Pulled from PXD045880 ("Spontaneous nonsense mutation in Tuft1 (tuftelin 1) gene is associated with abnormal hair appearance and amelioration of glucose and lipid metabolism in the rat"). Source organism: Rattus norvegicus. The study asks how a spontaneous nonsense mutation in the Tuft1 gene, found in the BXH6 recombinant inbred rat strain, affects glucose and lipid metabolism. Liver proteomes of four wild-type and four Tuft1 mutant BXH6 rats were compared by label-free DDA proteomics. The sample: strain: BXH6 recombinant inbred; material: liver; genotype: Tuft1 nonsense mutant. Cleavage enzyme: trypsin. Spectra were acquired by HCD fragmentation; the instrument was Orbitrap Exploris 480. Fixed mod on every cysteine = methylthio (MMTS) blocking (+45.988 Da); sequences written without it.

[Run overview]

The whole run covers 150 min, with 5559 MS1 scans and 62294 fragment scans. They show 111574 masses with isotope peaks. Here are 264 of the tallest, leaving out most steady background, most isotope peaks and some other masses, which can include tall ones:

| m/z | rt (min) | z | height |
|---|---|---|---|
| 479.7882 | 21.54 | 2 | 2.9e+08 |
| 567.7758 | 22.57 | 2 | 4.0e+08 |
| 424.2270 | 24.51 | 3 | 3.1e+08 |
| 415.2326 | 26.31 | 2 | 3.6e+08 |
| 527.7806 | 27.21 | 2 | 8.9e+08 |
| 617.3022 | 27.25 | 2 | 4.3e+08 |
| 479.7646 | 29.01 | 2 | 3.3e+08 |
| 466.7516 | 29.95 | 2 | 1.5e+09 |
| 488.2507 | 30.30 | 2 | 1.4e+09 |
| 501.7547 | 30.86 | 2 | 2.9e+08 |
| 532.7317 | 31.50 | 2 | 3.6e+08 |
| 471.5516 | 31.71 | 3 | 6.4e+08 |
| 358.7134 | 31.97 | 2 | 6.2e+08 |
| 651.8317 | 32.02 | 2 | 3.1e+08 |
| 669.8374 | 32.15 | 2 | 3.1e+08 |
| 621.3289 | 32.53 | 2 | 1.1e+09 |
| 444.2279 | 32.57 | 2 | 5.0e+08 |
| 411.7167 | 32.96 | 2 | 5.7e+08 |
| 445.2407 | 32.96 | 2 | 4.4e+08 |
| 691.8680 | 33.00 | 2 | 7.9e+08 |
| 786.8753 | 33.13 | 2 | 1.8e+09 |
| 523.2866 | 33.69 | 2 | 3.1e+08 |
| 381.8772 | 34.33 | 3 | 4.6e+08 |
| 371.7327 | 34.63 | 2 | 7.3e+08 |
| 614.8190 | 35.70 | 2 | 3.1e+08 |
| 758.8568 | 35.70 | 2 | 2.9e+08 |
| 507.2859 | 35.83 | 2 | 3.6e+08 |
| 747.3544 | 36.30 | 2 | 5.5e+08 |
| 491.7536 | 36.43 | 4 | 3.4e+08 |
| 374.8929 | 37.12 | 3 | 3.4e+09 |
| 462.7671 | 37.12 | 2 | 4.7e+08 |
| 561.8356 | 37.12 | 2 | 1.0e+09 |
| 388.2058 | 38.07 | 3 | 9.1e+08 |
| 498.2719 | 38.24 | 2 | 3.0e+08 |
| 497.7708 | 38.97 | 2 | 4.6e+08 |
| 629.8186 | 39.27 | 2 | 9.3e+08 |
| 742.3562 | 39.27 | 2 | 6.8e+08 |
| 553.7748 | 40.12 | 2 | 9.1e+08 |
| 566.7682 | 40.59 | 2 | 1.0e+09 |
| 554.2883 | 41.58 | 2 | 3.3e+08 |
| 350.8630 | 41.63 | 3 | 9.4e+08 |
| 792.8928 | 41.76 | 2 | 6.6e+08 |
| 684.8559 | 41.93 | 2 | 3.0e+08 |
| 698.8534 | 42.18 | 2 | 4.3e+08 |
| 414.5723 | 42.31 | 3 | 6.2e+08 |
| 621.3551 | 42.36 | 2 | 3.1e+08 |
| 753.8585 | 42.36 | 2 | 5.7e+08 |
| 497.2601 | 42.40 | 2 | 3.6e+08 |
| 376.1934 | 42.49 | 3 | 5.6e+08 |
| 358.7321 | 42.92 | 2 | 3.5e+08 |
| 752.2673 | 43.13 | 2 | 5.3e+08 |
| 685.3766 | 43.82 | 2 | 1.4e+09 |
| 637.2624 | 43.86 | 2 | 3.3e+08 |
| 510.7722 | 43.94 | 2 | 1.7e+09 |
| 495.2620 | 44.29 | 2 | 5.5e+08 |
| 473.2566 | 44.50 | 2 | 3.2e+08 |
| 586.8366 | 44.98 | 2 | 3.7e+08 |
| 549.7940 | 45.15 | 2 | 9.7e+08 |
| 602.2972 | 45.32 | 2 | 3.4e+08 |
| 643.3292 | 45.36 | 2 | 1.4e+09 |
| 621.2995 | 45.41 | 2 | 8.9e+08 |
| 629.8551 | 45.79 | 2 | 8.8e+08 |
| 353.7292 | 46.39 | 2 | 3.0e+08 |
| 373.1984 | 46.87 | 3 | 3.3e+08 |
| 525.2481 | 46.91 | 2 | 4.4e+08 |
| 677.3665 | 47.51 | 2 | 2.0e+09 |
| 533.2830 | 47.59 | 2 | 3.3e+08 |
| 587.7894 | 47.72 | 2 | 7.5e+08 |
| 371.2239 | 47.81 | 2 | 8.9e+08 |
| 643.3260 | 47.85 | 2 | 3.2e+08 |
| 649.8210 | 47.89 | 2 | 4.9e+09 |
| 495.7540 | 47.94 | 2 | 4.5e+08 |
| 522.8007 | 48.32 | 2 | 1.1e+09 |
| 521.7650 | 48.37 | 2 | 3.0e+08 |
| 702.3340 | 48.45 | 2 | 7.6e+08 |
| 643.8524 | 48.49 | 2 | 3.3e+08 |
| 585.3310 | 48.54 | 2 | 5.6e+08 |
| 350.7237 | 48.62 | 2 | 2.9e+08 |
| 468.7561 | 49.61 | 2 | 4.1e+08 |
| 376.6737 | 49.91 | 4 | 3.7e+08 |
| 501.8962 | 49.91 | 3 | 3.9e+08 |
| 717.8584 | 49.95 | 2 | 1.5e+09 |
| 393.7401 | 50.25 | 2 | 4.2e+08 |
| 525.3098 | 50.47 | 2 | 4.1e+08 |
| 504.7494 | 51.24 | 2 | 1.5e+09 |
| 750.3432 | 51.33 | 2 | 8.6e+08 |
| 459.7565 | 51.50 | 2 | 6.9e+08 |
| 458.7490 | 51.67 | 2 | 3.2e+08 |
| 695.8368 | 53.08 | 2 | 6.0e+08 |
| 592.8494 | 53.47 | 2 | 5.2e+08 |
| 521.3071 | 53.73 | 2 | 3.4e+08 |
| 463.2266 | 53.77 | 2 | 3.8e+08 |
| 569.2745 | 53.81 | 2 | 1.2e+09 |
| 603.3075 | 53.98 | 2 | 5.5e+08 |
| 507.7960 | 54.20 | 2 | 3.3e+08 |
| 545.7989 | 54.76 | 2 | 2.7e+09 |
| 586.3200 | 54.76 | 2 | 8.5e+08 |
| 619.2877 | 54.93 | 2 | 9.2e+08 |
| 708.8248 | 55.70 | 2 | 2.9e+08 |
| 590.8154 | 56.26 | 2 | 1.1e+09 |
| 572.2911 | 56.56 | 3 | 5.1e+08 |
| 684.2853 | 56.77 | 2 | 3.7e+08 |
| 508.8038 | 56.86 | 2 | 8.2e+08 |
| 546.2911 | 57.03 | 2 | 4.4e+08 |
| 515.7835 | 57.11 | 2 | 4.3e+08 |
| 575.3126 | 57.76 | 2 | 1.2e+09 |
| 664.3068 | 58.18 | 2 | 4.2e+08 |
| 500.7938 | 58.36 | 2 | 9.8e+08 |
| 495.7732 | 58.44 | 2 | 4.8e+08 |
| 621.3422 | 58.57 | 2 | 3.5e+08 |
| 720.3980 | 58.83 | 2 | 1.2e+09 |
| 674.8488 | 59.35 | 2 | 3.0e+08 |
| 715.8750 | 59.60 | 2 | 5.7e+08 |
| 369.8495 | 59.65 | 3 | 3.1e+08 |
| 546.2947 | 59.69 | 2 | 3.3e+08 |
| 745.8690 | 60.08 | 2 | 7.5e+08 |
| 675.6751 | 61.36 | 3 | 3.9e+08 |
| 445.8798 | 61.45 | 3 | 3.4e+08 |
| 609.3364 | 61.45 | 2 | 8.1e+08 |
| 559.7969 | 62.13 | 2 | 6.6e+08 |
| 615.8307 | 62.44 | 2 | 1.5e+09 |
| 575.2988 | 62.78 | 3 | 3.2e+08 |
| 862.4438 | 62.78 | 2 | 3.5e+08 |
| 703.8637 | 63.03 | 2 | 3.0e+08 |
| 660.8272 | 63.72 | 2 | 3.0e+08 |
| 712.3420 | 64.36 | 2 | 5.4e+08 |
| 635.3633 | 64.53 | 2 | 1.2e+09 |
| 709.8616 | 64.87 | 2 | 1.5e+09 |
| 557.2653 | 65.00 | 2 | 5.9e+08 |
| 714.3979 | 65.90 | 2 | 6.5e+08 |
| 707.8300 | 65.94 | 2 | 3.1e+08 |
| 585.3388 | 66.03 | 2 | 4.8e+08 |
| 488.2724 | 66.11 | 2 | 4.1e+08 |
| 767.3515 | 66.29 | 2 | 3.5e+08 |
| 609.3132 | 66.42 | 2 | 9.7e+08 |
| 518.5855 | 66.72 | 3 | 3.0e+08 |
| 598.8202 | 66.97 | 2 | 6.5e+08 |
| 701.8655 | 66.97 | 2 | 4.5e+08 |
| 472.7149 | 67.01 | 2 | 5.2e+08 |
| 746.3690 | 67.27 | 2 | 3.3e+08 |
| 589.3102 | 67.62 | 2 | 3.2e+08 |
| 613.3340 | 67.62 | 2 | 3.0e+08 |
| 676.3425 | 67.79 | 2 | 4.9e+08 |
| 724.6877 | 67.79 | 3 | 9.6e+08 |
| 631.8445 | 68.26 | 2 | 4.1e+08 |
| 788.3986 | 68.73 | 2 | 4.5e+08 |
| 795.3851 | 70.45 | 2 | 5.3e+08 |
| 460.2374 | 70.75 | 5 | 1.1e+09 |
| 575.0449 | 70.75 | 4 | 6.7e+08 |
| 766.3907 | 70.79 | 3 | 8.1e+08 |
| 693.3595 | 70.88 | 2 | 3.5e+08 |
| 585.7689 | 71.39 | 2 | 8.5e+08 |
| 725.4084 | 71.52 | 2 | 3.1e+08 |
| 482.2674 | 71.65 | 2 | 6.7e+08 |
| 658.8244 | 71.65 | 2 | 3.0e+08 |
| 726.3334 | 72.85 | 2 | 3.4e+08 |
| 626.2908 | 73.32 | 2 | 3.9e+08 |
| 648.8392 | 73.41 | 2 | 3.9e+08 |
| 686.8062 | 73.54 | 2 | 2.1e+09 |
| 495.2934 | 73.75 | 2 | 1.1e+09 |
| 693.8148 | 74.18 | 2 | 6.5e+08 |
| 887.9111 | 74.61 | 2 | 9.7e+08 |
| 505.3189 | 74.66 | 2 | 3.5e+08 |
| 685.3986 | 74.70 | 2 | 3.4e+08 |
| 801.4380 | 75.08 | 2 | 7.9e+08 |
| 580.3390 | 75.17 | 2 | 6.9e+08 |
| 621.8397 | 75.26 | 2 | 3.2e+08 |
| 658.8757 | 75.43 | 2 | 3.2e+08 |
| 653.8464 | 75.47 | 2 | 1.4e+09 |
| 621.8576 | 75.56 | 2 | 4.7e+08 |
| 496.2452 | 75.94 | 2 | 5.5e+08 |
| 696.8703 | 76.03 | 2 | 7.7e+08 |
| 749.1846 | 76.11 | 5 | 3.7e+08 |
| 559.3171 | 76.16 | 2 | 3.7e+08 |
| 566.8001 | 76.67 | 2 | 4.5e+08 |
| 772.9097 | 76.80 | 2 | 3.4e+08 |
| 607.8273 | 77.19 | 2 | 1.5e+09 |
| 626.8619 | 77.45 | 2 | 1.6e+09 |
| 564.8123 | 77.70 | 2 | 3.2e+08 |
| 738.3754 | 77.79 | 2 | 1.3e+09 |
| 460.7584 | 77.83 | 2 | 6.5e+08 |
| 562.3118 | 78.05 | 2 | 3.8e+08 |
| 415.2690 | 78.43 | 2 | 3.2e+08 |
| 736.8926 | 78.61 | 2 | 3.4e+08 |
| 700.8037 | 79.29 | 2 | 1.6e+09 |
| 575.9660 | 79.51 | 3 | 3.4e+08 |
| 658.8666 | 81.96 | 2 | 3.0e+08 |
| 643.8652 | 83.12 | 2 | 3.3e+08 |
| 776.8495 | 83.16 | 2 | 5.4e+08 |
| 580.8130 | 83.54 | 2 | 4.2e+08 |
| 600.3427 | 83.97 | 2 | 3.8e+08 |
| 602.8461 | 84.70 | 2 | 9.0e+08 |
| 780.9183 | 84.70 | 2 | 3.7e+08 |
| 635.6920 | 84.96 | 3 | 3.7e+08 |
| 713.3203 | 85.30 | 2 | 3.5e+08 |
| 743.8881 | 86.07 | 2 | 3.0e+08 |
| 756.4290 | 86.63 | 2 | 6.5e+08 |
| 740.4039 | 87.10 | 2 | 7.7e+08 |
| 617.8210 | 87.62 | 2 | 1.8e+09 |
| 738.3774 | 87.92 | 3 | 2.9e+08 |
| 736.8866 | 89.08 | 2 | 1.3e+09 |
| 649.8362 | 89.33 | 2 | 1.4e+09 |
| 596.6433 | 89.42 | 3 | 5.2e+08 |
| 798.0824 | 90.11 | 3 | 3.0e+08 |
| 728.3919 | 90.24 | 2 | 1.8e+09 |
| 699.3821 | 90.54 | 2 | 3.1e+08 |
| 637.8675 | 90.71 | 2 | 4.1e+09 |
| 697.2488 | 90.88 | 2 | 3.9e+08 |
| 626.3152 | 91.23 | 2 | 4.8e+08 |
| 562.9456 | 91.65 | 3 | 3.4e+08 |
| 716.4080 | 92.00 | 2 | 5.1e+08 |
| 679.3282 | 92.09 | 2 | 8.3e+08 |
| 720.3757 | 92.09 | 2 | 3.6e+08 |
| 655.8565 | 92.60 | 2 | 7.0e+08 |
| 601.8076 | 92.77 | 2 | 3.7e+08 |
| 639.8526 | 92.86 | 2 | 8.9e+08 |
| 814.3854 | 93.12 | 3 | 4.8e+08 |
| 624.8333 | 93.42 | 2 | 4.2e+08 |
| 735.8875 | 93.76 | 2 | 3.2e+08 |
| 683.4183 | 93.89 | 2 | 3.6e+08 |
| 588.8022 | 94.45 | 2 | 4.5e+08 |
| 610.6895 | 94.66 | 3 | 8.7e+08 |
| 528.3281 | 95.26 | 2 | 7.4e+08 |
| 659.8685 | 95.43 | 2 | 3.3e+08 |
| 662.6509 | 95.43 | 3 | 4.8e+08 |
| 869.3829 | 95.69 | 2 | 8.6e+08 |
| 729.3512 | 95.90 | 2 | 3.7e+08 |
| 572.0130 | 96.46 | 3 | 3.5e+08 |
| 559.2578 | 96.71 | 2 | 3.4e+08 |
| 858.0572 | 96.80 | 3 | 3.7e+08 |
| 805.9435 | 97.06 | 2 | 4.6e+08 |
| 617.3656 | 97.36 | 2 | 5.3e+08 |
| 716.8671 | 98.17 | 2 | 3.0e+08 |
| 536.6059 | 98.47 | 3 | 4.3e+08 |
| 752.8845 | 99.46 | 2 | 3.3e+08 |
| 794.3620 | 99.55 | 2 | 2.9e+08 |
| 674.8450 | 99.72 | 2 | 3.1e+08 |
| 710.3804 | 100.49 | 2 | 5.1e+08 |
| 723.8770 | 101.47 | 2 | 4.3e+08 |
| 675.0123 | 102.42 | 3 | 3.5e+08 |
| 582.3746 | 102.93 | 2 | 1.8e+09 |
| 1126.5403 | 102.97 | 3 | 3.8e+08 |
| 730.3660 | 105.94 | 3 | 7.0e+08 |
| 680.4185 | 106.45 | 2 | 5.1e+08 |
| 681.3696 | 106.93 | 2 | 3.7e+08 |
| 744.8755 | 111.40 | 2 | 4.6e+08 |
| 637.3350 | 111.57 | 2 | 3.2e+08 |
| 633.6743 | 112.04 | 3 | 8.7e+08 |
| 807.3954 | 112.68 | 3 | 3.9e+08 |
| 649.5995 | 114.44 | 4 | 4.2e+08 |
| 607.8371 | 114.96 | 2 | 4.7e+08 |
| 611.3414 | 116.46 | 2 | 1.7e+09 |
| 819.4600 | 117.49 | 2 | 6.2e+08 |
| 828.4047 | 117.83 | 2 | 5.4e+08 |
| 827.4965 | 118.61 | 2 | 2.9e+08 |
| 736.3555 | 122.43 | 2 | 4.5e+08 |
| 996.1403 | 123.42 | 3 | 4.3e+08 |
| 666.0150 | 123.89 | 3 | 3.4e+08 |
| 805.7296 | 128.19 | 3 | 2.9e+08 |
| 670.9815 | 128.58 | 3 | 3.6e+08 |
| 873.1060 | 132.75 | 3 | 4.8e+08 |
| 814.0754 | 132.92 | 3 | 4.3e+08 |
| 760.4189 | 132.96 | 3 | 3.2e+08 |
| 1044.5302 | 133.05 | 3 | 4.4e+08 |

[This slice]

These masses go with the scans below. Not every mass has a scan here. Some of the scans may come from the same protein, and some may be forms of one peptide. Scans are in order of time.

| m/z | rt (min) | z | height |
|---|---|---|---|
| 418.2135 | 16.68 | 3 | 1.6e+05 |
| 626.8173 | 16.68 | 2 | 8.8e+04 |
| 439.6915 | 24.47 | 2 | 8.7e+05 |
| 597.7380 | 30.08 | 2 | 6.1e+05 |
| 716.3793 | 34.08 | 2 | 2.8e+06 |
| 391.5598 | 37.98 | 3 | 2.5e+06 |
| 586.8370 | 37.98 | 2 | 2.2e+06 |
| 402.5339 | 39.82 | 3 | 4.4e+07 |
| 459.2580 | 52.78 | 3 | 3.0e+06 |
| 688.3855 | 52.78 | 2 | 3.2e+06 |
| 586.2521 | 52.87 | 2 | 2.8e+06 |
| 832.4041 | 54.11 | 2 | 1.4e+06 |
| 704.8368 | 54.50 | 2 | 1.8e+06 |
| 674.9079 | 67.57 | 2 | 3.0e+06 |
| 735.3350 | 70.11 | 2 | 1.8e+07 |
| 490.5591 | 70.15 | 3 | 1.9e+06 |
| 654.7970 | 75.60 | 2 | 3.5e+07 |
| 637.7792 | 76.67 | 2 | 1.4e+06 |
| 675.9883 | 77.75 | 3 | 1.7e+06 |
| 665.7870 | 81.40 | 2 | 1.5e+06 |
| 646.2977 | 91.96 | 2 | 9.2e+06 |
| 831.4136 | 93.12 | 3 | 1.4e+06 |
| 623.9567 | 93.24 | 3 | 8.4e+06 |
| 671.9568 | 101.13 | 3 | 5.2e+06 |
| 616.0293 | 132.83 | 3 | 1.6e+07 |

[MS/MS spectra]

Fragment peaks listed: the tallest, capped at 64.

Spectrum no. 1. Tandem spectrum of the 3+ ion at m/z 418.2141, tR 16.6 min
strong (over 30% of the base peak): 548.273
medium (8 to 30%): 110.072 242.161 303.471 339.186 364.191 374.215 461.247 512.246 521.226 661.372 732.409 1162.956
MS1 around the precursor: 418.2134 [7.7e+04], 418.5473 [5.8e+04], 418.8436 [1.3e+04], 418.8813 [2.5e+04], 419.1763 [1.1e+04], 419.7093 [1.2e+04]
Shortlist:
#1 M(ox)VHHALSSAQR (almost certain, 98%)
Protein: Atlastin GTPase 2 (Atl2, A0A0G2JZY7)
Identified fragments: 374.215 [y3+]; 461.247 [y4+]; 548.273 [y5+]; 661.372 [y6+]; 732.409 [y7+]; 521.226 [b4+]; 110.072 [H immonium]

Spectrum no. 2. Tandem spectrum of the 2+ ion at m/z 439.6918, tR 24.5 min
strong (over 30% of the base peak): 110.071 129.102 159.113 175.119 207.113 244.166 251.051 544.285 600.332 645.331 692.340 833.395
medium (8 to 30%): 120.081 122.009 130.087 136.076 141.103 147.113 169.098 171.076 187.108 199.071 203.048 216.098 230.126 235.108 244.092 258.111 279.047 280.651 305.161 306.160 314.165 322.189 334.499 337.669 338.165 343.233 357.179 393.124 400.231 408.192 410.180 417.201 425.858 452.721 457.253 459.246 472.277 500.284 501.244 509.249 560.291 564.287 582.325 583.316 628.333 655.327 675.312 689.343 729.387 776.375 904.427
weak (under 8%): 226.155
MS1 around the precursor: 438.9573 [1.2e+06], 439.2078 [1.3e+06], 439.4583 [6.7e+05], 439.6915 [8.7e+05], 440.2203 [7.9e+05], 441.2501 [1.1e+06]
Shortlist:
#1 CEQEVPK (almost certain, 99%)
Protein: C4b-binding protein alpha chain (C4bpa, Q63514)
Identified fragments: 147.113 [y1+]; 244.166 [y2+]; 343.233 [y3+]; 472.277 [y4+]; 600.332 [y5+]; 279.047 [b2+]; 129.102 [y1-H2O+]; 130.087 [y1-NH3+]; 226.155 [y2-H2O+]; 582.325 [y5-H2O+]; 122.009 [a1+]; 251.051 [a2+]; 357.179 [int. QEV]

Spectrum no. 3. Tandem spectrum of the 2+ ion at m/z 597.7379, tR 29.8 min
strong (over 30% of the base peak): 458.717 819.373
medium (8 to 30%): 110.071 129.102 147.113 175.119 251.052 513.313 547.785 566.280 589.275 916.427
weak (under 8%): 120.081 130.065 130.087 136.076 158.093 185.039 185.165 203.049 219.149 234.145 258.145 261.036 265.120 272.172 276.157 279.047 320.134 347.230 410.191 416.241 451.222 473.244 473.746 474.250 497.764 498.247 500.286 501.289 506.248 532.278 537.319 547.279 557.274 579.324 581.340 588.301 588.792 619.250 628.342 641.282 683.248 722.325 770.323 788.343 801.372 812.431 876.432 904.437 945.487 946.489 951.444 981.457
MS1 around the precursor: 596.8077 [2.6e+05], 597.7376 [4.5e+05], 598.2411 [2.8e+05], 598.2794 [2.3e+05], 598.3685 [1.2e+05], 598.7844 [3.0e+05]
Shortlist:
#1 ECPPSETEEK (almost certain, 99%)
Protein: Malonyl-CoA decarboxylase, mitochondrial (Mlycd, Q920F5)
Identified fragments: 147.113 [y1+]; 276.157 [y2+]; 506.248 [y4+]; 722.325 [y6+]; 819.373 [y7+]; 410.191 [y7++]; 916.427 [y8+]; 458.717 [y8++]; 279.047 [b2+]; 129.102 [y1-H2O+]; 130.087 [y1-NH3+]; 258.145 [y2-H2O+]; 261.036 [b2-H2O+]; 251.052 [a2+]; 641.282 [int. PPSETE]

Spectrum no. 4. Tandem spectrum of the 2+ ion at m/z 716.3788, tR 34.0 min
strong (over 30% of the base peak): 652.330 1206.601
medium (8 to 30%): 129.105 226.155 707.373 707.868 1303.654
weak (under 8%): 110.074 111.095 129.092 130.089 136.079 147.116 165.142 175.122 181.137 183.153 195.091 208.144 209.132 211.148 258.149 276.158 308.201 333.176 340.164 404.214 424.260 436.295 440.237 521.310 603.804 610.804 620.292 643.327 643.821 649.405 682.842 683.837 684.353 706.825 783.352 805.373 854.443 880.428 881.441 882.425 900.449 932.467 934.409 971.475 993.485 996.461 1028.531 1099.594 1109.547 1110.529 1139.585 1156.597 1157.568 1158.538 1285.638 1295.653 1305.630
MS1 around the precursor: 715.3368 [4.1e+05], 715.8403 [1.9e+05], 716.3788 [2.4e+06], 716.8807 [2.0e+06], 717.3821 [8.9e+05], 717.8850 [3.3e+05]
Shortlist:
#1 KPPINVYSEAGEK (almost certain, 99%)
Protein: Bile salt export pump (Abcb11, O70127)
Identified fragments: 276.158 [y2+]; 333.176 [y3+]; 404.214 [y4+]; 620.292 [y6+]; 783.352 [y7+]; 882.425 [y8+]; 996.461 [y9+]; 1109.547 [y10+]; 1206.601 [y11+]; 603.804 [y11++]; 1303.654 [y12+]; 652.330 [y12++]; 226.155 [b2+]; 436.295 [b4+]; 649.405 [b6+]; 1028.531 [b9+]; 1099.594 [b10+]; 1156.597 [b11+]; 1285.638 [b12+]; 643.327 [b12++]; 258.149 [y2-H2O+]; 643.821 [y12-NH3++]; 208.144 [b2-H2O+]; 209.132 [b2-NH3+]; 1139.585 [b11-NH3+]; 707.373 [precursor-H2O++]; 707.868 [precursor-NH3++]; 521.310 [int. PPINV]

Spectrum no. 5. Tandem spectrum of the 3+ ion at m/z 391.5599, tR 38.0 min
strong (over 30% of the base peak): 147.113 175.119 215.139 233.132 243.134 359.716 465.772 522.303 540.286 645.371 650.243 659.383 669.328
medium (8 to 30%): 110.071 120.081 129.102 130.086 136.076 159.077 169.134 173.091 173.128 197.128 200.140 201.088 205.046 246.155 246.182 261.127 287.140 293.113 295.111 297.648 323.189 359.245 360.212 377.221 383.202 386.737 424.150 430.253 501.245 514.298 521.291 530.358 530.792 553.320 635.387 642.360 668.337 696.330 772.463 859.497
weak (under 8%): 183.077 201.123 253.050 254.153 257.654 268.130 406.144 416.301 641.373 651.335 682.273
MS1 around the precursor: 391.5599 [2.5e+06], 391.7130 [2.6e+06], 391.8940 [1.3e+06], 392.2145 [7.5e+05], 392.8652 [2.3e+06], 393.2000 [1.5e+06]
Shortlist:
#1 LEASIENLRK (almost certain, 99%)
Protein: IQ motif containing GTPase activating protein 2 (Iqgap2, A0A8I6AM38)
Identified fragments: 147.113 [y1+]; 416.301 [y3+]; 659.383 [y5+]; 772.463 [y6+]; 386.737 [y6++]; 859.497 [y7+]; 430.253 [y7++]; 465.772 [y8++]; 243.134 [b2+]; 129.102 [y1-H2O+]; 130.086 [y1-NH3+]; 200.140 [y3-NH3++]; 641.373 [y5-H2O+]; 642.360 [y5-NH3+]; 521.291 [y9-H2O++]; 215.139 [a2+]

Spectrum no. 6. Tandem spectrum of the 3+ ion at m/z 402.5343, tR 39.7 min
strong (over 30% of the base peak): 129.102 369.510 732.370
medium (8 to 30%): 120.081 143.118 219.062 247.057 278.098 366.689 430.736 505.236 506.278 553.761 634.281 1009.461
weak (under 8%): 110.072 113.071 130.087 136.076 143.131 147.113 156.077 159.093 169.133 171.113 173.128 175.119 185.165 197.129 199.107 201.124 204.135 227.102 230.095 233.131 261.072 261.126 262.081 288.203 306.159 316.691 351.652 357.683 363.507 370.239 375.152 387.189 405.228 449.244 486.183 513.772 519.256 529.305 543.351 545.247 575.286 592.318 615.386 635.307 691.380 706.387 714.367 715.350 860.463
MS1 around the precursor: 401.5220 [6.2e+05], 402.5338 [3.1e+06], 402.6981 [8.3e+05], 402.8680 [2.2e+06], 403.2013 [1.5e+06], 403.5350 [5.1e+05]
Shortlist:
#1 VPCKPETVMR (almost certain, 99%)
Protein: Serine beta-lactamase-like protein LACTB, mitochondrial (Lactb, D3ZFJ6)
Identified fragments: 175.119 [y1+]; 306.159 [y2+]; 405.228 [y3+]; 506.278 [y4+]; 732.370 [y6+]; 366.689 [y6++]; 860.463 [y7+]; 430.736 [y7++]; 1009.461 [y8+]; 505.236 [y8++]; 553.761 [y9++]; 369.510 [y9+++]; 197.129 [b2+]; 714.367 [y6-H2O+]; 715.350 [y6-NH3+]; 357.683 [y6-H2O++]; 545.247 [y9-NH3++]; 169.133 [a2+]; 173.128 [int. TV-CO]; 199.107 [int. PE-CO]; 201.124 [int. TV]; 219.062 [int. PC-CO]; 227.102 [int. PE]; 247.057 [int. PC]; 278.098 [int. CK]; 375.152 [int. PCK]

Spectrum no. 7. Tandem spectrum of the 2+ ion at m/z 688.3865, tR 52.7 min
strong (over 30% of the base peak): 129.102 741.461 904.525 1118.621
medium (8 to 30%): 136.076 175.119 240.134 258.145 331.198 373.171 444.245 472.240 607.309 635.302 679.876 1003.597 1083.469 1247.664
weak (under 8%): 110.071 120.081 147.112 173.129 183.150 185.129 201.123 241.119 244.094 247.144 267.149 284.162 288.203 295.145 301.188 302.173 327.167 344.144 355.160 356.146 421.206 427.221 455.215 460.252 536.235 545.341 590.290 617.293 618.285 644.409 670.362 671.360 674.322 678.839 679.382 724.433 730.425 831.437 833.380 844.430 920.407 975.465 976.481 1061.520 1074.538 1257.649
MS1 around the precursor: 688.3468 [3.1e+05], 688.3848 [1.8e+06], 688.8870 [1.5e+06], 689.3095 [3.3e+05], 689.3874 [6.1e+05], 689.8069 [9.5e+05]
Shortlist:
#1 KEDVYPVGTVLR (almost certain, 99%)
Protein: C4b-binding protein alpha chain (C4bpa, Q63514)
Identified fragments: 175.119 [y1+]; 288.203 [y2+]; 545.341 [y5+]; 644.409 [y6+]; 741.461 [y7+]; 904.525 [y8+]; 1003.597 [y9+]; 1118.621 [y10+]; 1247.664 [y11+]; 258.145 [b2+]; 373.171 [b3+]; 472.240 [b4+]; 635.302 [b5+]; 724.433 [y7-NH3+]; 240.134 [b2-H2O+]; 241.119 [b2-NH3+]; 355.160 [b3-H2O+]; 356.146 [b3-NH3+]; 455.215 [b4-NH3+]; 617.293 [b5-H2O+]; 444.245 [a4+]; 607.309 [a5+]; 679.382 [precursor-H2O++]; 679.876 [precursor-NH3++]; 173.129 [int. TV-CO]; 201.123 [int. TV]; 344.144 [int. EDV]; 136.076 [Y immonium]
Likely also present: FFYSDQNVDSR/2 at m/z 689.31, with 295.145 [b2+]; 590.290 [y5+]; 833.380 [y7+]; 920.407 [y8+]; 1083.469 [y9+]

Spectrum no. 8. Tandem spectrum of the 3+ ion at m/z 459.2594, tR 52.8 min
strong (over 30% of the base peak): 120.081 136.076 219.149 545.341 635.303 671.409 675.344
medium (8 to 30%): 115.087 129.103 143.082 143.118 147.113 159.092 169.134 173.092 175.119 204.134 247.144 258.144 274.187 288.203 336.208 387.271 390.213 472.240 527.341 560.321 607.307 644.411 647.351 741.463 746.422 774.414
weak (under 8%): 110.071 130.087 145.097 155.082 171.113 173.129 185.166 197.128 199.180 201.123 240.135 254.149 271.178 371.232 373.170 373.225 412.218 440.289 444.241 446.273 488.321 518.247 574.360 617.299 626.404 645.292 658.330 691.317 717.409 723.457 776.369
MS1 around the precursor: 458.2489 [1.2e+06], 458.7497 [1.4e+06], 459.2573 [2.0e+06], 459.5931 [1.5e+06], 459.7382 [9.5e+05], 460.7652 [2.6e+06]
Same neutral mass as scan 7, in a different charge state and at about the same time. Recurring here: scan 7's b3+, b4+, b5+, y1+, y2+, y5+, y6+ and y7+.
Shortlist:
#1 KEDVYPVGTVLR (almost certain, 99%)
Protein: C4b-binding protein alpha chain (C4bpa, Q63514)
Identified fragments: 175.119 [y1+]; 288.203 [y2+]; 387.271 [y3+]; 488.321 [y4+]; 545.341 [y5+]; 644.411 [y6+]; 741.463 [y7+]; 371.232 [y7++]; 258.144 [b2+]; 373.170 [b3+]; 472.240 [b4+]; 635.303 [b5+]; 271.178 [y2-NH3+]; 626.404 [y6-H2O+]; 723.457 [y7-H2O+]; 240.135 [b2-H2O+]; 617.299 [b5-H2O+]; 607.307 [a5+]; 169.134 [int. PV-CO]; 173.129 [int. TV-CO]; 197.128 [int. PV]; 201.123 [int. TV]; 254.149 [int. PVG]; 136.076 [Y immonium]

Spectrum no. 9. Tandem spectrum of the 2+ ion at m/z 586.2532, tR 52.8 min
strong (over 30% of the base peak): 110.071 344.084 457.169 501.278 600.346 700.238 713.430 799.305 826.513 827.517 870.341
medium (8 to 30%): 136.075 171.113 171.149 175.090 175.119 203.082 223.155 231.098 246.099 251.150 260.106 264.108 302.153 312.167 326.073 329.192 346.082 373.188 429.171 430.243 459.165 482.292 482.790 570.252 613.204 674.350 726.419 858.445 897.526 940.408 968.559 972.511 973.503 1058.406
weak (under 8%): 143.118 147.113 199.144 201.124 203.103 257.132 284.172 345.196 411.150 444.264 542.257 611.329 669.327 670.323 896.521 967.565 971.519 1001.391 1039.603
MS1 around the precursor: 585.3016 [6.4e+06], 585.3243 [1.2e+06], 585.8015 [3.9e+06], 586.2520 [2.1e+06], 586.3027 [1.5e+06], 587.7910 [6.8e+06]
Shortlist:
#1 LGMAVSSDSCR (almost certain, 99%)
Protein: COMM domain-containing protein 6 (Commd6, D4A8E7)
Identified fragments: 175.119 [y1+]; 411.150 [y3+]; 613.204 [y5+]; 700.238 [y6+]; 799.305 [y7+]; 870.341 [y8+]; 1001.391 [y9+]; 1058.406 [y10+]; 171.113 [b2+]; 302.153 [b3+]; 373.188 [b4+]; 143.118 [a2+]; 345.196 [a4+]; 260.106 [int. GMA]
Likely also present: GCHLLVATPGR/2 at m/z 585.30, with 329.192 [y3+]; 344.084 [b3+]; 430.243 [y4+]; 457.169 [b4+]; 501.278 [y5+]; 570.252 [b5+]; 600.346 [y6+]; 713.430 [y7+]; 826.513 [y8+]

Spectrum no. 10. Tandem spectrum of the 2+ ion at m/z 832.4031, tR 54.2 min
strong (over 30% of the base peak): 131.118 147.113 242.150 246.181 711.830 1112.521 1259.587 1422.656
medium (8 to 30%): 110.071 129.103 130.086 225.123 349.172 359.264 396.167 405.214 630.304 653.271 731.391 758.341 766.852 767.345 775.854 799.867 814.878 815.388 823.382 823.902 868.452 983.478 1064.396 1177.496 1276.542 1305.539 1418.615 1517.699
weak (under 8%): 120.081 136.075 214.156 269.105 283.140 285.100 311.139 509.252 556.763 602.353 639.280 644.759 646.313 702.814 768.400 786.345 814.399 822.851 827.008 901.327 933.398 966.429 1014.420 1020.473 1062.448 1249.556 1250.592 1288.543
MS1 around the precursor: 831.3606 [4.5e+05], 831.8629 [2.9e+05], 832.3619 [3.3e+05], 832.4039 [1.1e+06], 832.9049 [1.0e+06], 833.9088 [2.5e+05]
Shortlist:
#1 LQYFEDHENEIVK (almost certain, 99%)
Protein: IQ motif containing GTPase activating protein 2 (Iqgap2, A0A8I6AM38)
Identified fragments: 147.113 [y1+]; 246.181 [y2+]; 359.264 [y3+]; 602.353 [y5+]; 731.391 [y6+]; 868.452 [y7+]; 983.478 [y8+]; 1112.521 [y9+]; 556.763 [y9++]; 1259.587 [y10+]; 630.304 [y10++]; 1422.656 [y11+]; 711.830 [y11++]; 775.854 [y12++]; 242.150 [b2+]; 405.214 [b3+]; 933.398 [b7+]; 1062.448 [b8+]; 1305.539 [b10+]; 653.271 [b10++]; 1418.615 [b11+]; 1517.699 [b12+]; 129.103 [y1-H2O+]; 130.086 [y1-NH3+]; 766.852 [y12-H2O++]; 767.345 [y12-NH3++]; 225.123 [b2-NH3+]; 644.759 [b10-NH3++]; 214.156 [a2+]; 311.139 [int. YF]; 110.071 [H immonium]; 120.081 [F immonium]; 136.075 [Y immonium]

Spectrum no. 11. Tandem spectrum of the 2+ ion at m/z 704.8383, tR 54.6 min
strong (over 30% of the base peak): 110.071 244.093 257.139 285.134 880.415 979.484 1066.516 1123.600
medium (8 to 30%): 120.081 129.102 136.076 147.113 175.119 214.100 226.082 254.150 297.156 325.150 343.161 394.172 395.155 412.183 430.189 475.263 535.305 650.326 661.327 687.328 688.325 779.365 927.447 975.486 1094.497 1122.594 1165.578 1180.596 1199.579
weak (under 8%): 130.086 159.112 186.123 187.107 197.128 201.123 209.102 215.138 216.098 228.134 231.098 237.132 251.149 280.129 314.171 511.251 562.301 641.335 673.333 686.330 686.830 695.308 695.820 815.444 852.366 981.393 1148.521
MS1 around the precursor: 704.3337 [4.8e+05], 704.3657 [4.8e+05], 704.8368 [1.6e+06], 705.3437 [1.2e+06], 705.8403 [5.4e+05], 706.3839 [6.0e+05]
Shortlist:
#1 ENVSVTEDNFVR (almost certain, 99%)
Protein: Crystallin zeta like 1 (Cryzl1, Q5XI39)
Identified fragments: 175.119 [y1+]; 650.326 [y5+]; 779.365 [y6+]; 880.415 [y7+]; 979.484 [y8+]; 1066.516 [y9+]; 1165.578 [y10+]; 244.093 [b2+]; 343.161 [b3+]; 430.189 [b4+]; 226.082 [b2-H2O+]; 325.150 [b3-H2O+]; 412.183 [b4-H2O+]; 511.251 [b5-H2O+]; 216.098 [a2+]; 159.112 [int. VS-CO]; 187.107 [int. VS]; 201.123 [int. VT]; 231.098 [int. TE]; 120.081 [F immonium]

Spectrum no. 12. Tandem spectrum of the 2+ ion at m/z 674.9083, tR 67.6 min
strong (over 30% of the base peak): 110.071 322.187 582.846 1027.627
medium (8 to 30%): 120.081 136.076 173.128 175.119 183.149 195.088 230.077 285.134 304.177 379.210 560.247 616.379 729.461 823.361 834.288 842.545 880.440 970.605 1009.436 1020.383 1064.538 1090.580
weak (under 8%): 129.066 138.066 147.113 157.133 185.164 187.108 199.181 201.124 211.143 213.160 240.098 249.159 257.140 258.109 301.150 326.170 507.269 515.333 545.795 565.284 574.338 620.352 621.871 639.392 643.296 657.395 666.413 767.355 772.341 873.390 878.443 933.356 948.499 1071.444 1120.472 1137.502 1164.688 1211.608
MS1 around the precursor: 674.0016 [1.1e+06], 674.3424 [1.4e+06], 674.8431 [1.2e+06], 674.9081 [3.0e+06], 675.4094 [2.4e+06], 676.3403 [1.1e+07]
Shortlist:
#1 ALHGQLLTNILR (almost certain, 99%)
Protein: ATP-binding cassette sub-family C member 2 (Abcc2, Q63120)
Identified fragments: 175.119 [y1+]; 515.333 [y4+]; 616.379 [y5+]; 729.461 [y6+]; 842.545 [y7+]; 970.605 [y8+]; 1027.627 [y9+]; 1164.688 [y10+]; 582.846 [y10++]; 639.392 [y11++]; 322.187 [b3+]; 379.210 [b4+]; 507.269 [b5+]; 620.352 [b6+]; 574.338 [y10-NH3++]; 304.177 [b3-H2O+]; 157.133 [a2+]; 195.088 [int. HG]; 110.071 [H immonium]

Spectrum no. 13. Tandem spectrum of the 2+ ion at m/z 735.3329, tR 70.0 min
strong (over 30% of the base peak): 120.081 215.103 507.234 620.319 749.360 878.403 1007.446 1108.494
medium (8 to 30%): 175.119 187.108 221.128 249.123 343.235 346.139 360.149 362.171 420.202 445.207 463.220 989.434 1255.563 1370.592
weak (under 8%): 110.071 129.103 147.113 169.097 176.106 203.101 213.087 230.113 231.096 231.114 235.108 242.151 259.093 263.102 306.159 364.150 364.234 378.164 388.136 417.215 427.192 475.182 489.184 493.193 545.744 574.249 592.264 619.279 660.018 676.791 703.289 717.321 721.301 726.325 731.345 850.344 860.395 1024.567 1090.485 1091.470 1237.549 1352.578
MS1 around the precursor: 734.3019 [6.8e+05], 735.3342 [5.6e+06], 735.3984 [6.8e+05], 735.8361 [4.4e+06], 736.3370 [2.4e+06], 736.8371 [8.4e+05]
Shortlist:
#1 VDFTEEEISNMR (almost certain, 99%)
Protein: IQ motif containing GTPase activating protein 2 (Iqgap2, A0A8I6AM38)
Identified fragments: 175.119 [y1+]; 306.159 [y2+]; 420.202 [y3+]; 507.234 [y4+]; 620.319 [y5+]; 749.360 [y6+]; 878.403 [y7+]; 1007.446 [y8+]; 1108.494 [y9+]; 1255.563 [y10+]; 1370.592 [y11+]; 215.103 [b2+]; 362.171 [b3+]; 463.220 [b4+]; 592.264 [b5+]; 721.301 [b6+]; 850.344 [b7+]; 731.345 [y6-H2O+]; 860.395 [y7-H2O+]; 989.434 [y8-H2O+]; 1090.485 [y9-H2O+]; 1091.470 [y9-NH3+]; 545.744 [y9-H2O++]; 1237.549 [y10-H2O+]; 619.279 [y10-H2O++]; 1352.578 [y11-H2O+]; 676.791 [y11-H2O++]; 445.207 [b4-H2O+]; 574.249 [b5-H2O+]; 703.289 [b6-H2O+]; 187.108 [a2+]; 726.325 [precursor-H2O++]; 203.101 [int. TE-CO]; 213.087 [int. TE-H2O]; 221.128 [int. FT-CO]; 231.096 [int. TE]; 231.114 [int. FT-H2O]; 235.108 [int. DF-CO]; 249.123 [int. FT]; 259.093 [int. EE]; 263.102 [int. DF]; 346.139 [int. DFT-H2O]; 364.150 [int. DFT]; 378.164 [int. FTE]; 388.136 [int. EEE]; 489.184 [int. TEEE]; 493.193 [int. DFTE]; 120.081 [F immonium]

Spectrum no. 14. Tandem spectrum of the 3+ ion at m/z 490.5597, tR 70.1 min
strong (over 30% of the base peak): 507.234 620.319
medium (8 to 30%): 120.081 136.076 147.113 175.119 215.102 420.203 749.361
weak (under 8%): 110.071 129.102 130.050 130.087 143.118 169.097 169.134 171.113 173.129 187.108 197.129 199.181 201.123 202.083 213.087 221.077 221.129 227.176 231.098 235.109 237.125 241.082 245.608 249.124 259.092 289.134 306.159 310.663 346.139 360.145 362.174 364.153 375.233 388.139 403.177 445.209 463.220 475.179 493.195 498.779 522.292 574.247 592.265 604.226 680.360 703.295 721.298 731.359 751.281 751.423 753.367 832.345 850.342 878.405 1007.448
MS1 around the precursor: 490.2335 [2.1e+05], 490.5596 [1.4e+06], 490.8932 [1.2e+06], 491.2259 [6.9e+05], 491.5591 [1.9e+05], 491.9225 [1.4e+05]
The same neutral mass as scan 13, at another charge and at about the same time. Recurring here: scan 13's y1+, y2+, y3+, y4+, y5+, y6+, y7+ and y8+.
Shortlist:
#1 VDFTEEEISNMR (almost certain, 99%)
Protein: IQ motif containing GTPase activating protein 2 (Iqgap2, A0A8I6AM38)
Identified fragments: 175.119 [y1+]; 306.159 [y2+]; 420.203 [y3+]; 507.234 [y4+]; 620.319 [y5+]; 310.663 [y5++]; 749.361 [y6+]; 878.405 [y7+]; 1007.448 [y8+]; 215.102 [b2+]; 362.174 [b3+]; 463.220 [b4+]; 592.265 [b5+]; 721.298 [b6+]; 850.342 [b7+]; 289.134 [y2-NH3+]; 403.177 [y3-NH3+]; 245.608 [y4-NH3++]; 445.209 [b4-H2O+]; 574.247 [b5-H2O+]; 703.295 [b6-H2O+]; 187.108 [a2+]; 173.129 [int. IS-CO]; 201.123 [int. IS]; 202.083 [int. SN]; 213.087 [int. TE-H2O]; 221.129 [int. FT-CO]; 231.098 [int. TE]; 241.082 [int. EE-H2O]; 249.124 [int. FT]; 259.092 [int. EE]; 346.139 [int. DFT-H2O]; 364.153 [int. DFT]; 493.195 [int. DFTE]; 120.081 [F immonium]

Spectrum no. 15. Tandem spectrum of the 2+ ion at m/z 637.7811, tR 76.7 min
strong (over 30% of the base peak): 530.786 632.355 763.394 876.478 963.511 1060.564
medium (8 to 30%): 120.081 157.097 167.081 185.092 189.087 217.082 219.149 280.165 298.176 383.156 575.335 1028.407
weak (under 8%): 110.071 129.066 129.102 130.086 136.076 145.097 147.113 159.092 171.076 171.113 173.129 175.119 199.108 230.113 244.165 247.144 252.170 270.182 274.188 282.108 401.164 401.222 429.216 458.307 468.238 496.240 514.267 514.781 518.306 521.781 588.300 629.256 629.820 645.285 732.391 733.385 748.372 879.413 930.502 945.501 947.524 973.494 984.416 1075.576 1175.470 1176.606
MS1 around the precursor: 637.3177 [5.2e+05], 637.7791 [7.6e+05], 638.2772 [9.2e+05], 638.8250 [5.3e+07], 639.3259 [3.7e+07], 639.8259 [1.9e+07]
Shortlist:
#1 VFCMTEEELK (highly likely, 90%)
Protein: Actin-histidine N-methyltransferase (Setd3, G3V6U9)
Identified fragments: 147.113 [y1+]; 748.372 [y6+]; 879.413 [y7+]; 1028.407 [y8+]; 1175.470 [y9+]; 247.144 [b2+]; 129.102 [y1-H2O+]; 130.086 [y1-NH3+]; 219.149 [a2+]; 120.081 [F immonium]

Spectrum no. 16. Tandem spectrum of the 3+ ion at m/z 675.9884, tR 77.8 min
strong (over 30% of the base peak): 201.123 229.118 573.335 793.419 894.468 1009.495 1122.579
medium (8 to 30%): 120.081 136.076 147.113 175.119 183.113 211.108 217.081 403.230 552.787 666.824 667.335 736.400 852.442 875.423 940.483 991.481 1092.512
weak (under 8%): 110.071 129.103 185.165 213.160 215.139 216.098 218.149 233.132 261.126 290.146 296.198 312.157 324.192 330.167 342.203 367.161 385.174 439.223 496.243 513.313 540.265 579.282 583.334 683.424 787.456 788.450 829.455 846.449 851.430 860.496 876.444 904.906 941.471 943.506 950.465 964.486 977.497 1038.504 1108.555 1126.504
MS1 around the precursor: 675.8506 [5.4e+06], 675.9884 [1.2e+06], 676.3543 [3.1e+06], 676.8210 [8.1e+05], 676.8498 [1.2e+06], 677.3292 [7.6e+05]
Shortlist:
#1 RQNIAYEYLCHLEEAK (highly likely, 90%)
Protein: IQ motif containing GTPase activating protein 2 (Iqgap2, A0A8I6AM38)
Identified fragments: 147.113 [y1+]; 218.149 [y2+]; 583.334 [b5+]; 875.423 [b7+]; 1038.504 [b8+]; 904.906 [b14++]; 129.103 [y1-H2O+]; 201.123 [y2-NH3+]; 330.167 [y3-NH3+]; 110.071 [H immonium]; 136.076 [Y immonium]
Likely also present: EVIDTGYGILDR/2 at m/z 675.85, with 175.119 [y1+]; 229.118 [b2+]; 290.146 [y2+]; 342.203 [b3+]; 403.230 [y3+]; 573.335 [y5+]; 736.400 [y6+]; 793.419 [y7+]; 894.468 [y8+]; 1009.495 [y9+]; 1122.579 [y10+]

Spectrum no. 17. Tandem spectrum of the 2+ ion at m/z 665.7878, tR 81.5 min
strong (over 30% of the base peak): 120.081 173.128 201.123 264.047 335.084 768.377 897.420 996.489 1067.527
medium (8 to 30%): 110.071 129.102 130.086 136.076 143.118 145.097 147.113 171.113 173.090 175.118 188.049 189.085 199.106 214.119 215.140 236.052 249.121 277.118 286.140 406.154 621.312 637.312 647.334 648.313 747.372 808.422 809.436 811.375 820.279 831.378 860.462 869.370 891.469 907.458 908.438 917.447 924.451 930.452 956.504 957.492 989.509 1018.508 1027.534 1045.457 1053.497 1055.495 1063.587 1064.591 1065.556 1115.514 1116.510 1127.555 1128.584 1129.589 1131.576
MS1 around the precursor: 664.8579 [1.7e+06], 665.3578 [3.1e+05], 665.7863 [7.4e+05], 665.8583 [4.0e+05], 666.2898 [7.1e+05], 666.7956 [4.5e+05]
Shortlist:
#1 NCAVEFNFGQR (almost certain, 99%)
Protein: Heterogeneous nuclear ribonucleoprotein U-like 1 (Hnrnpul1, D4A962)
Identified fragments: 175.118 [y1+]; 621.312 [y5+]; 768.377 [y6+]; 897.420 [y7+]; 996.489 [y8+]; 1067.527 [y9+]; 264.047 [b2+]; 335.084 [b3+]; 236.052 [a2+]; 120.081 [F immonium]

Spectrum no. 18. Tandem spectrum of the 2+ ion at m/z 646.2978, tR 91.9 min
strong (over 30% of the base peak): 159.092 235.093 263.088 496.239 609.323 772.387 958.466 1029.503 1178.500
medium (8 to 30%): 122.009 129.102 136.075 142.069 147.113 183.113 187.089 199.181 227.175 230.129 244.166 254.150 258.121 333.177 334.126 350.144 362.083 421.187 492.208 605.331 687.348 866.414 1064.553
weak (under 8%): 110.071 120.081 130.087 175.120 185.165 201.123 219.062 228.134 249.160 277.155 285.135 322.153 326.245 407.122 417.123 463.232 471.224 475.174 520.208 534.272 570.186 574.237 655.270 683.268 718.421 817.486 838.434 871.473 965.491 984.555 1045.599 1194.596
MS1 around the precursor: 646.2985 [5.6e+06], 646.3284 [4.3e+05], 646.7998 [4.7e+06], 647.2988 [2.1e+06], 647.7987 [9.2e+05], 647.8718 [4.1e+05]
Shortlist:
#1 LCAWYLYGEK (almost certain, 99%)
Protein: Malonyl-CoA decarboxylase, mitochondrial (Mlycd, Q920F5)
Identified fragments: 147.113 [y1+]; 333.177 [y3+]; 496.239 [y4+]; 609.323 [y5+]; 772.387 [y6+]; 958.466 [y7+]; 1029.503 [y8+]; 1178.500 [y9+]; 263.088 [b2+]; 334.126 [b3+]; 520.208 [b4+]; 683.268 [b5+]; 129.102 [y1-H2O+]; 130.087 [y1-NH3+]; 471.224 [y7-NH3++]; 235.093 [a2+]; 492.208 [a4+]; 655.270 [a5+]; 230.129 [int. AW-CO]; 249.160 [int. YL-CO]; 258.121 [int. AW]; 277.155 [int. YL]; 407.122 [int. CAW]; 421.187 [int. AWY]; 463.232 [int. WYL]; 534.272 [int. AWYL]; 570.186 [int. CAWY]; 136.075 [Y immonium]; 159.092 [W immonium]

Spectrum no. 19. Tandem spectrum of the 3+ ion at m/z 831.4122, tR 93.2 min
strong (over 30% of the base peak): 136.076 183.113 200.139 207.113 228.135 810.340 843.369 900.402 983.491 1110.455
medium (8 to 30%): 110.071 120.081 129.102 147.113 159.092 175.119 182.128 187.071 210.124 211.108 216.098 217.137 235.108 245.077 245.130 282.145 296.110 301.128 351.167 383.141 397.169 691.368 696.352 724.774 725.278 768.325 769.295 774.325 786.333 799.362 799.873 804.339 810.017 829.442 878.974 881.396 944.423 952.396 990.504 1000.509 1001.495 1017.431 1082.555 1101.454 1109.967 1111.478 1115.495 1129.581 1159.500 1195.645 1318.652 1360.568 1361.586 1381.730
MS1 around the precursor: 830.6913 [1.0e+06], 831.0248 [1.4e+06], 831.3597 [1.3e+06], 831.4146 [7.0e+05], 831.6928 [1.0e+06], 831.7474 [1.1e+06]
Shortlist:
#1 YAGSNNEVYLWLVGQHGEASLGK (highly likely, 90%)
Protein: Polyunsaturated fatty acid lipoxygenase ALOX15 (Alox15, Q02759)
Identified fragments: 147.113 [y1+]; 983.491 [y10+]; 1082.555 [y11+]; 1195.645 [y12+]; 1381.730 [y13+]; 691.368 [y13++]; 829.442 [y15++]; 878.974 [y16++]; 1000.509 [y18++]; 1129.581 [y21++]; 235.108 [b2+]; 129.102 [y1-H2O+]; 207.113 [a2+]; 216.098 [int. AGS]; 110.071 [H immonium]; 136.076 [Y immonium]; 159.092 [W immonium]

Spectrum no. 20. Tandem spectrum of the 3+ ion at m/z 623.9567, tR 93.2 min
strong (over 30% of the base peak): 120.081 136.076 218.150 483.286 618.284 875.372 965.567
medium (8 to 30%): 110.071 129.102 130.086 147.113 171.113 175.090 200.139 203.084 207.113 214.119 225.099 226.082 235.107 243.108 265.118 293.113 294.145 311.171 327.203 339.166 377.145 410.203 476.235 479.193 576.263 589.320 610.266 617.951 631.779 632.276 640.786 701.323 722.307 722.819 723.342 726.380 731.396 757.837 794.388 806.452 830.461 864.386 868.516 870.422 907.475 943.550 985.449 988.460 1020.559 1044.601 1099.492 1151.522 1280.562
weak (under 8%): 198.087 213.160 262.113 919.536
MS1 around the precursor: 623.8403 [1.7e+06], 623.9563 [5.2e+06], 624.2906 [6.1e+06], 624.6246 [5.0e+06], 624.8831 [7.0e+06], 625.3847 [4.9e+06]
Shortlist:
#1 QNIAYEYLCHLEEAK (almost certain, 99%)
Protein: IQ motif containing GTPase activating protein 2 (Iqgap2, A0A8I6AM38)
Identified fragments: 147.113 [y1+]; 218.150 [y2+]; 476.235 [y4+]; 589.320 [y5+]; 726.380 [y6+]; 875.372 [y7+]; 988.460 [y8+]; 1151.522 [y9+]; 576.263 [y9++]; 1280.562 [y10+]; 640.786 [y10++]; 757.837 [y12++]; 243.108 [b2+]; 129.102 [y1-H2O+]; 130.086 [y1-NH3+]; 200.139 [y2-H2O+]; 631.779 [y10-H2O++]; 225.099 [b2-H2O+]; 226.082 [b2-NH3+]; 339.166 [b3-NH3+]; 410.203 [b4-NH3+]; 701.323 [b6-H2O+]; 864.386 [b7-H2O+]; 632.276 [b10-H2O++]; 617.951 [precursor-H2O+++]; 618.284 [precursor-NH3+++]; 207.113 [int. AY-CO]; 235.107 [int. AY]; 265.118 [int. YE-CO]; 293.113 [int. YE]; 110.071 [H immonium]; 136.076 [Y immonium]

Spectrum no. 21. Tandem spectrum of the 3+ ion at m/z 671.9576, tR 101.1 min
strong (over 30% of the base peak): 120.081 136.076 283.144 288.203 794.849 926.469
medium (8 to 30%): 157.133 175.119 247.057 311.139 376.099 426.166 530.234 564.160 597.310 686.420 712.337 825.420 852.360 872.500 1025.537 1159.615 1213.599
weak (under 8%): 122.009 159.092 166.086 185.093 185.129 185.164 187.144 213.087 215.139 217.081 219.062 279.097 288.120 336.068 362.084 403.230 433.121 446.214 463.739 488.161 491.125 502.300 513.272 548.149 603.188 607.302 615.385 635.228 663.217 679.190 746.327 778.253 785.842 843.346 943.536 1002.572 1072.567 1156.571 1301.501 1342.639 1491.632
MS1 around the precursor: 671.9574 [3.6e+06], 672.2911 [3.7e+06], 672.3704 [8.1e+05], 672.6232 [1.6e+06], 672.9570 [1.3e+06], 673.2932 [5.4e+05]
Shortlist:
#1 FYDPCEGMVTLDGHDIR (almost certain, 99%)
Protein: Bile salt export pump (Abcb11, O70127)
Identified fragments: 175.119 [y1+]; 288.203 [y2+]; 403.230 [y3+]; 597.310 [y5+]; 712.337 [y6+]; 825.420 [y7+]; 926.469 [y8+]; 463.739 [y8++]; 1025.537 [y9+]; 513.272 [y9++]; 1156.571 [y10+]; 1213.599 [y11+]; 607.302 [y11++]; 1342.639 [y12+]; 1491.632 [y13+]; 746.327 [y13++]; 794.849 [y14++]; 530.234 [y14+++]; 852.360 [y15++]; 311.139 [b2+]; 426.166 [b3+]; 785.842 [y14-H2O++]; 283.144 [a2+]; 185.093 [int. DP-CO]; 187.144 [int. TL-CO]; 213.087 [int. DP]; 215.139 [int. TL]; 219.062 [int. PC-CO]; 247.057 [int. PC]; 279.097 [int. YD]; 336.068 [int. CEG]; 362.084 [int. DPC]; 376.099 [int. PCE]; 433.121 [int. PCEG]; 491.125 [int. DPCE]; 564.160 [int. PCEGM]; 120.081 [F immonium]; 136.076 [Y immonium]

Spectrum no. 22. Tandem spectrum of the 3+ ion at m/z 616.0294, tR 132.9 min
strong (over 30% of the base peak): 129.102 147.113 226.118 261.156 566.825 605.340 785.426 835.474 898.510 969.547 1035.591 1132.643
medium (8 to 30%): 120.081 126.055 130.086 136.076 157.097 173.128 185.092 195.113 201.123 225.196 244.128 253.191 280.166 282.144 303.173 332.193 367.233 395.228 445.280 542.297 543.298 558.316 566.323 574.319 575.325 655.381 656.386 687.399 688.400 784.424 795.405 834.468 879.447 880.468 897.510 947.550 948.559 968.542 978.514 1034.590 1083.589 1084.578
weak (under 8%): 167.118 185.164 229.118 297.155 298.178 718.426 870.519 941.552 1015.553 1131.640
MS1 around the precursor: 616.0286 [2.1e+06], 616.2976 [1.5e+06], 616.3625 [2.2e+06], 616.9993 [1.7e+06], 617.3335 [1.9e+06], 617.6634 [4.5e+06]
Shortlist:
#1 VLSSIISSLDLLPYGLR (about even, 60%)
Protein: IQ motif containing GTPase activating protein 2 (Iqgap2, A0A8I6AM38), if the peptide is right
Identified fragments: 605.340 [y5+]; 303.173 [y5++]; 718.426 [y6+]; 1015.553 [b10+]; 185.164 [a2+]; 136.076 [Y immonium]

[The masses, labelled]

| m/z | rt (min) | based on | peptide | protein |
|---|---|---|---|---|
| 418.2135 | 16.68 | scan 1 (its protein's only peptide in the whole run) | M(ox)VHHALSSAQR | Atl2 (rests on one peptide) |
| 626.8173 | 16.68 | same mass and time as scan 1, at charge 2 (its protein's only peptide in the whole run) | M(ox)VHHALSSAQR | Atl2 (rests on one peptide) |
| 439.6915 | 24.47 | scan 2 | CEQEVPK | C4bpa |
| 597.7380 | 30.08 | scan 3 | ECPPSETEEK | Mlycd |
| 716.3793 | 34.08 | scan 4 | KPPINVYSEAGEK | Abcb11 |
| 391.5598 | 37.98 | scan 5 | LEASIENLRK | Iqgap2 |
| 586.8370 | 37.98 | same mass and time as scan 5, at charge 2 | LEASIENLRK | Iqgap2 |
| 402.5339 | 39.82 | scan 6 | VPCKPETVMR | Lactb |
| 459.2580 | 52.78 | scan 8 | KEDVYPVGTVLR | C4bpa |
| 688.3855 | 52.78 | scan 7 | KEDVYPVGTVLR | C4bpa |
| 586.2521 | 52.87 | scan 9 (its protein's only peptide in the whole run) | LGMAVSSDSCR | Commd6 (rests on one peptide) |
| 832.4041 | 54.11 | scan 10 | LQYFEDHENEIVK | Iqgap2 |
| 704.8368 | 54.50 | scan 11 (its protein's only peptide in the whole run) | ENVSVTEDNFVR | Cryzl1 (rests on one peptide) |
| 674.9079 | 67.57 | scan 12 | ALHGQLLTNILR | Abcc2 |
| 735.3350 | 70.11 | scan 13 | VDFTEEEISNMR | Iqgap2 |
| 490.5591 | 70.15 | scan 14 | VDFTEEEISNMR | Iqgap2 |
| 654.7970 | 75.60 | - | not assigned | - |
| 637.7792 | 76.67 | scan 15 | VFCMTEEELK | Setd3 |
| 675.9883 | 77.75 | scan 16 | RQNIAYEYLCHLEEAK | Iqgap2 |
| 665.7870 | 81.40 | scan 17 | NCAVEFNFGQR | Hnrnpul1 |
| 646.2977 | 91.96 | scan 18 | LCAWYLYGEK | Mlycd |
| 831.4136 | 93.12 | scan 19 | YAGSNNEVYLWLVGQHGEASLGK | Alox15 |
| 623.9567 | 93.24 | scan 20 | QNIAYEYLCHLEEAK | Iqgap2 |
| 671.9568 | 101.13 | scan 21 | FYDPCEGMVTLDGHDIR | Abcb11 |
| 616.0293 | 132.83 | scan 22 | VLSSIISSLDLLPYGLR (uncertain) | Iqgap2, if the peptide is right |

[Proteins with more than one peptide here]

- Scans 2, 7 and 8: 2 peptides of C4b-binding protein alpha chain (C4bpa, Q63514). These scans cover residues 282-293 and 501-507 of its 558 residues.
- Scans 3 and 18: 2 peptides of Malonyl-CoA decarboxylase, mitochondrial (Mlycd, Q920F5). These scans cover residues 270-279 and 400-409 of its 492 residues.
- Scans 4 and 21: 2 peptides of Bile salt export pump (Abcb11, O70127). These scans cover residues 471-487 and 1058-1070 of its 1321 residues.
- Scans 5, 10, 13, 14, 16 and 20: 5 peptides of IQ motif containing GTPase activating protein 2 (Iqgap2, A0A8I6AM38). These scans cover residues 33-48, 172-183, 744-756 and 1044-1053 of its 1575 residues. Scan 22 may belong here too.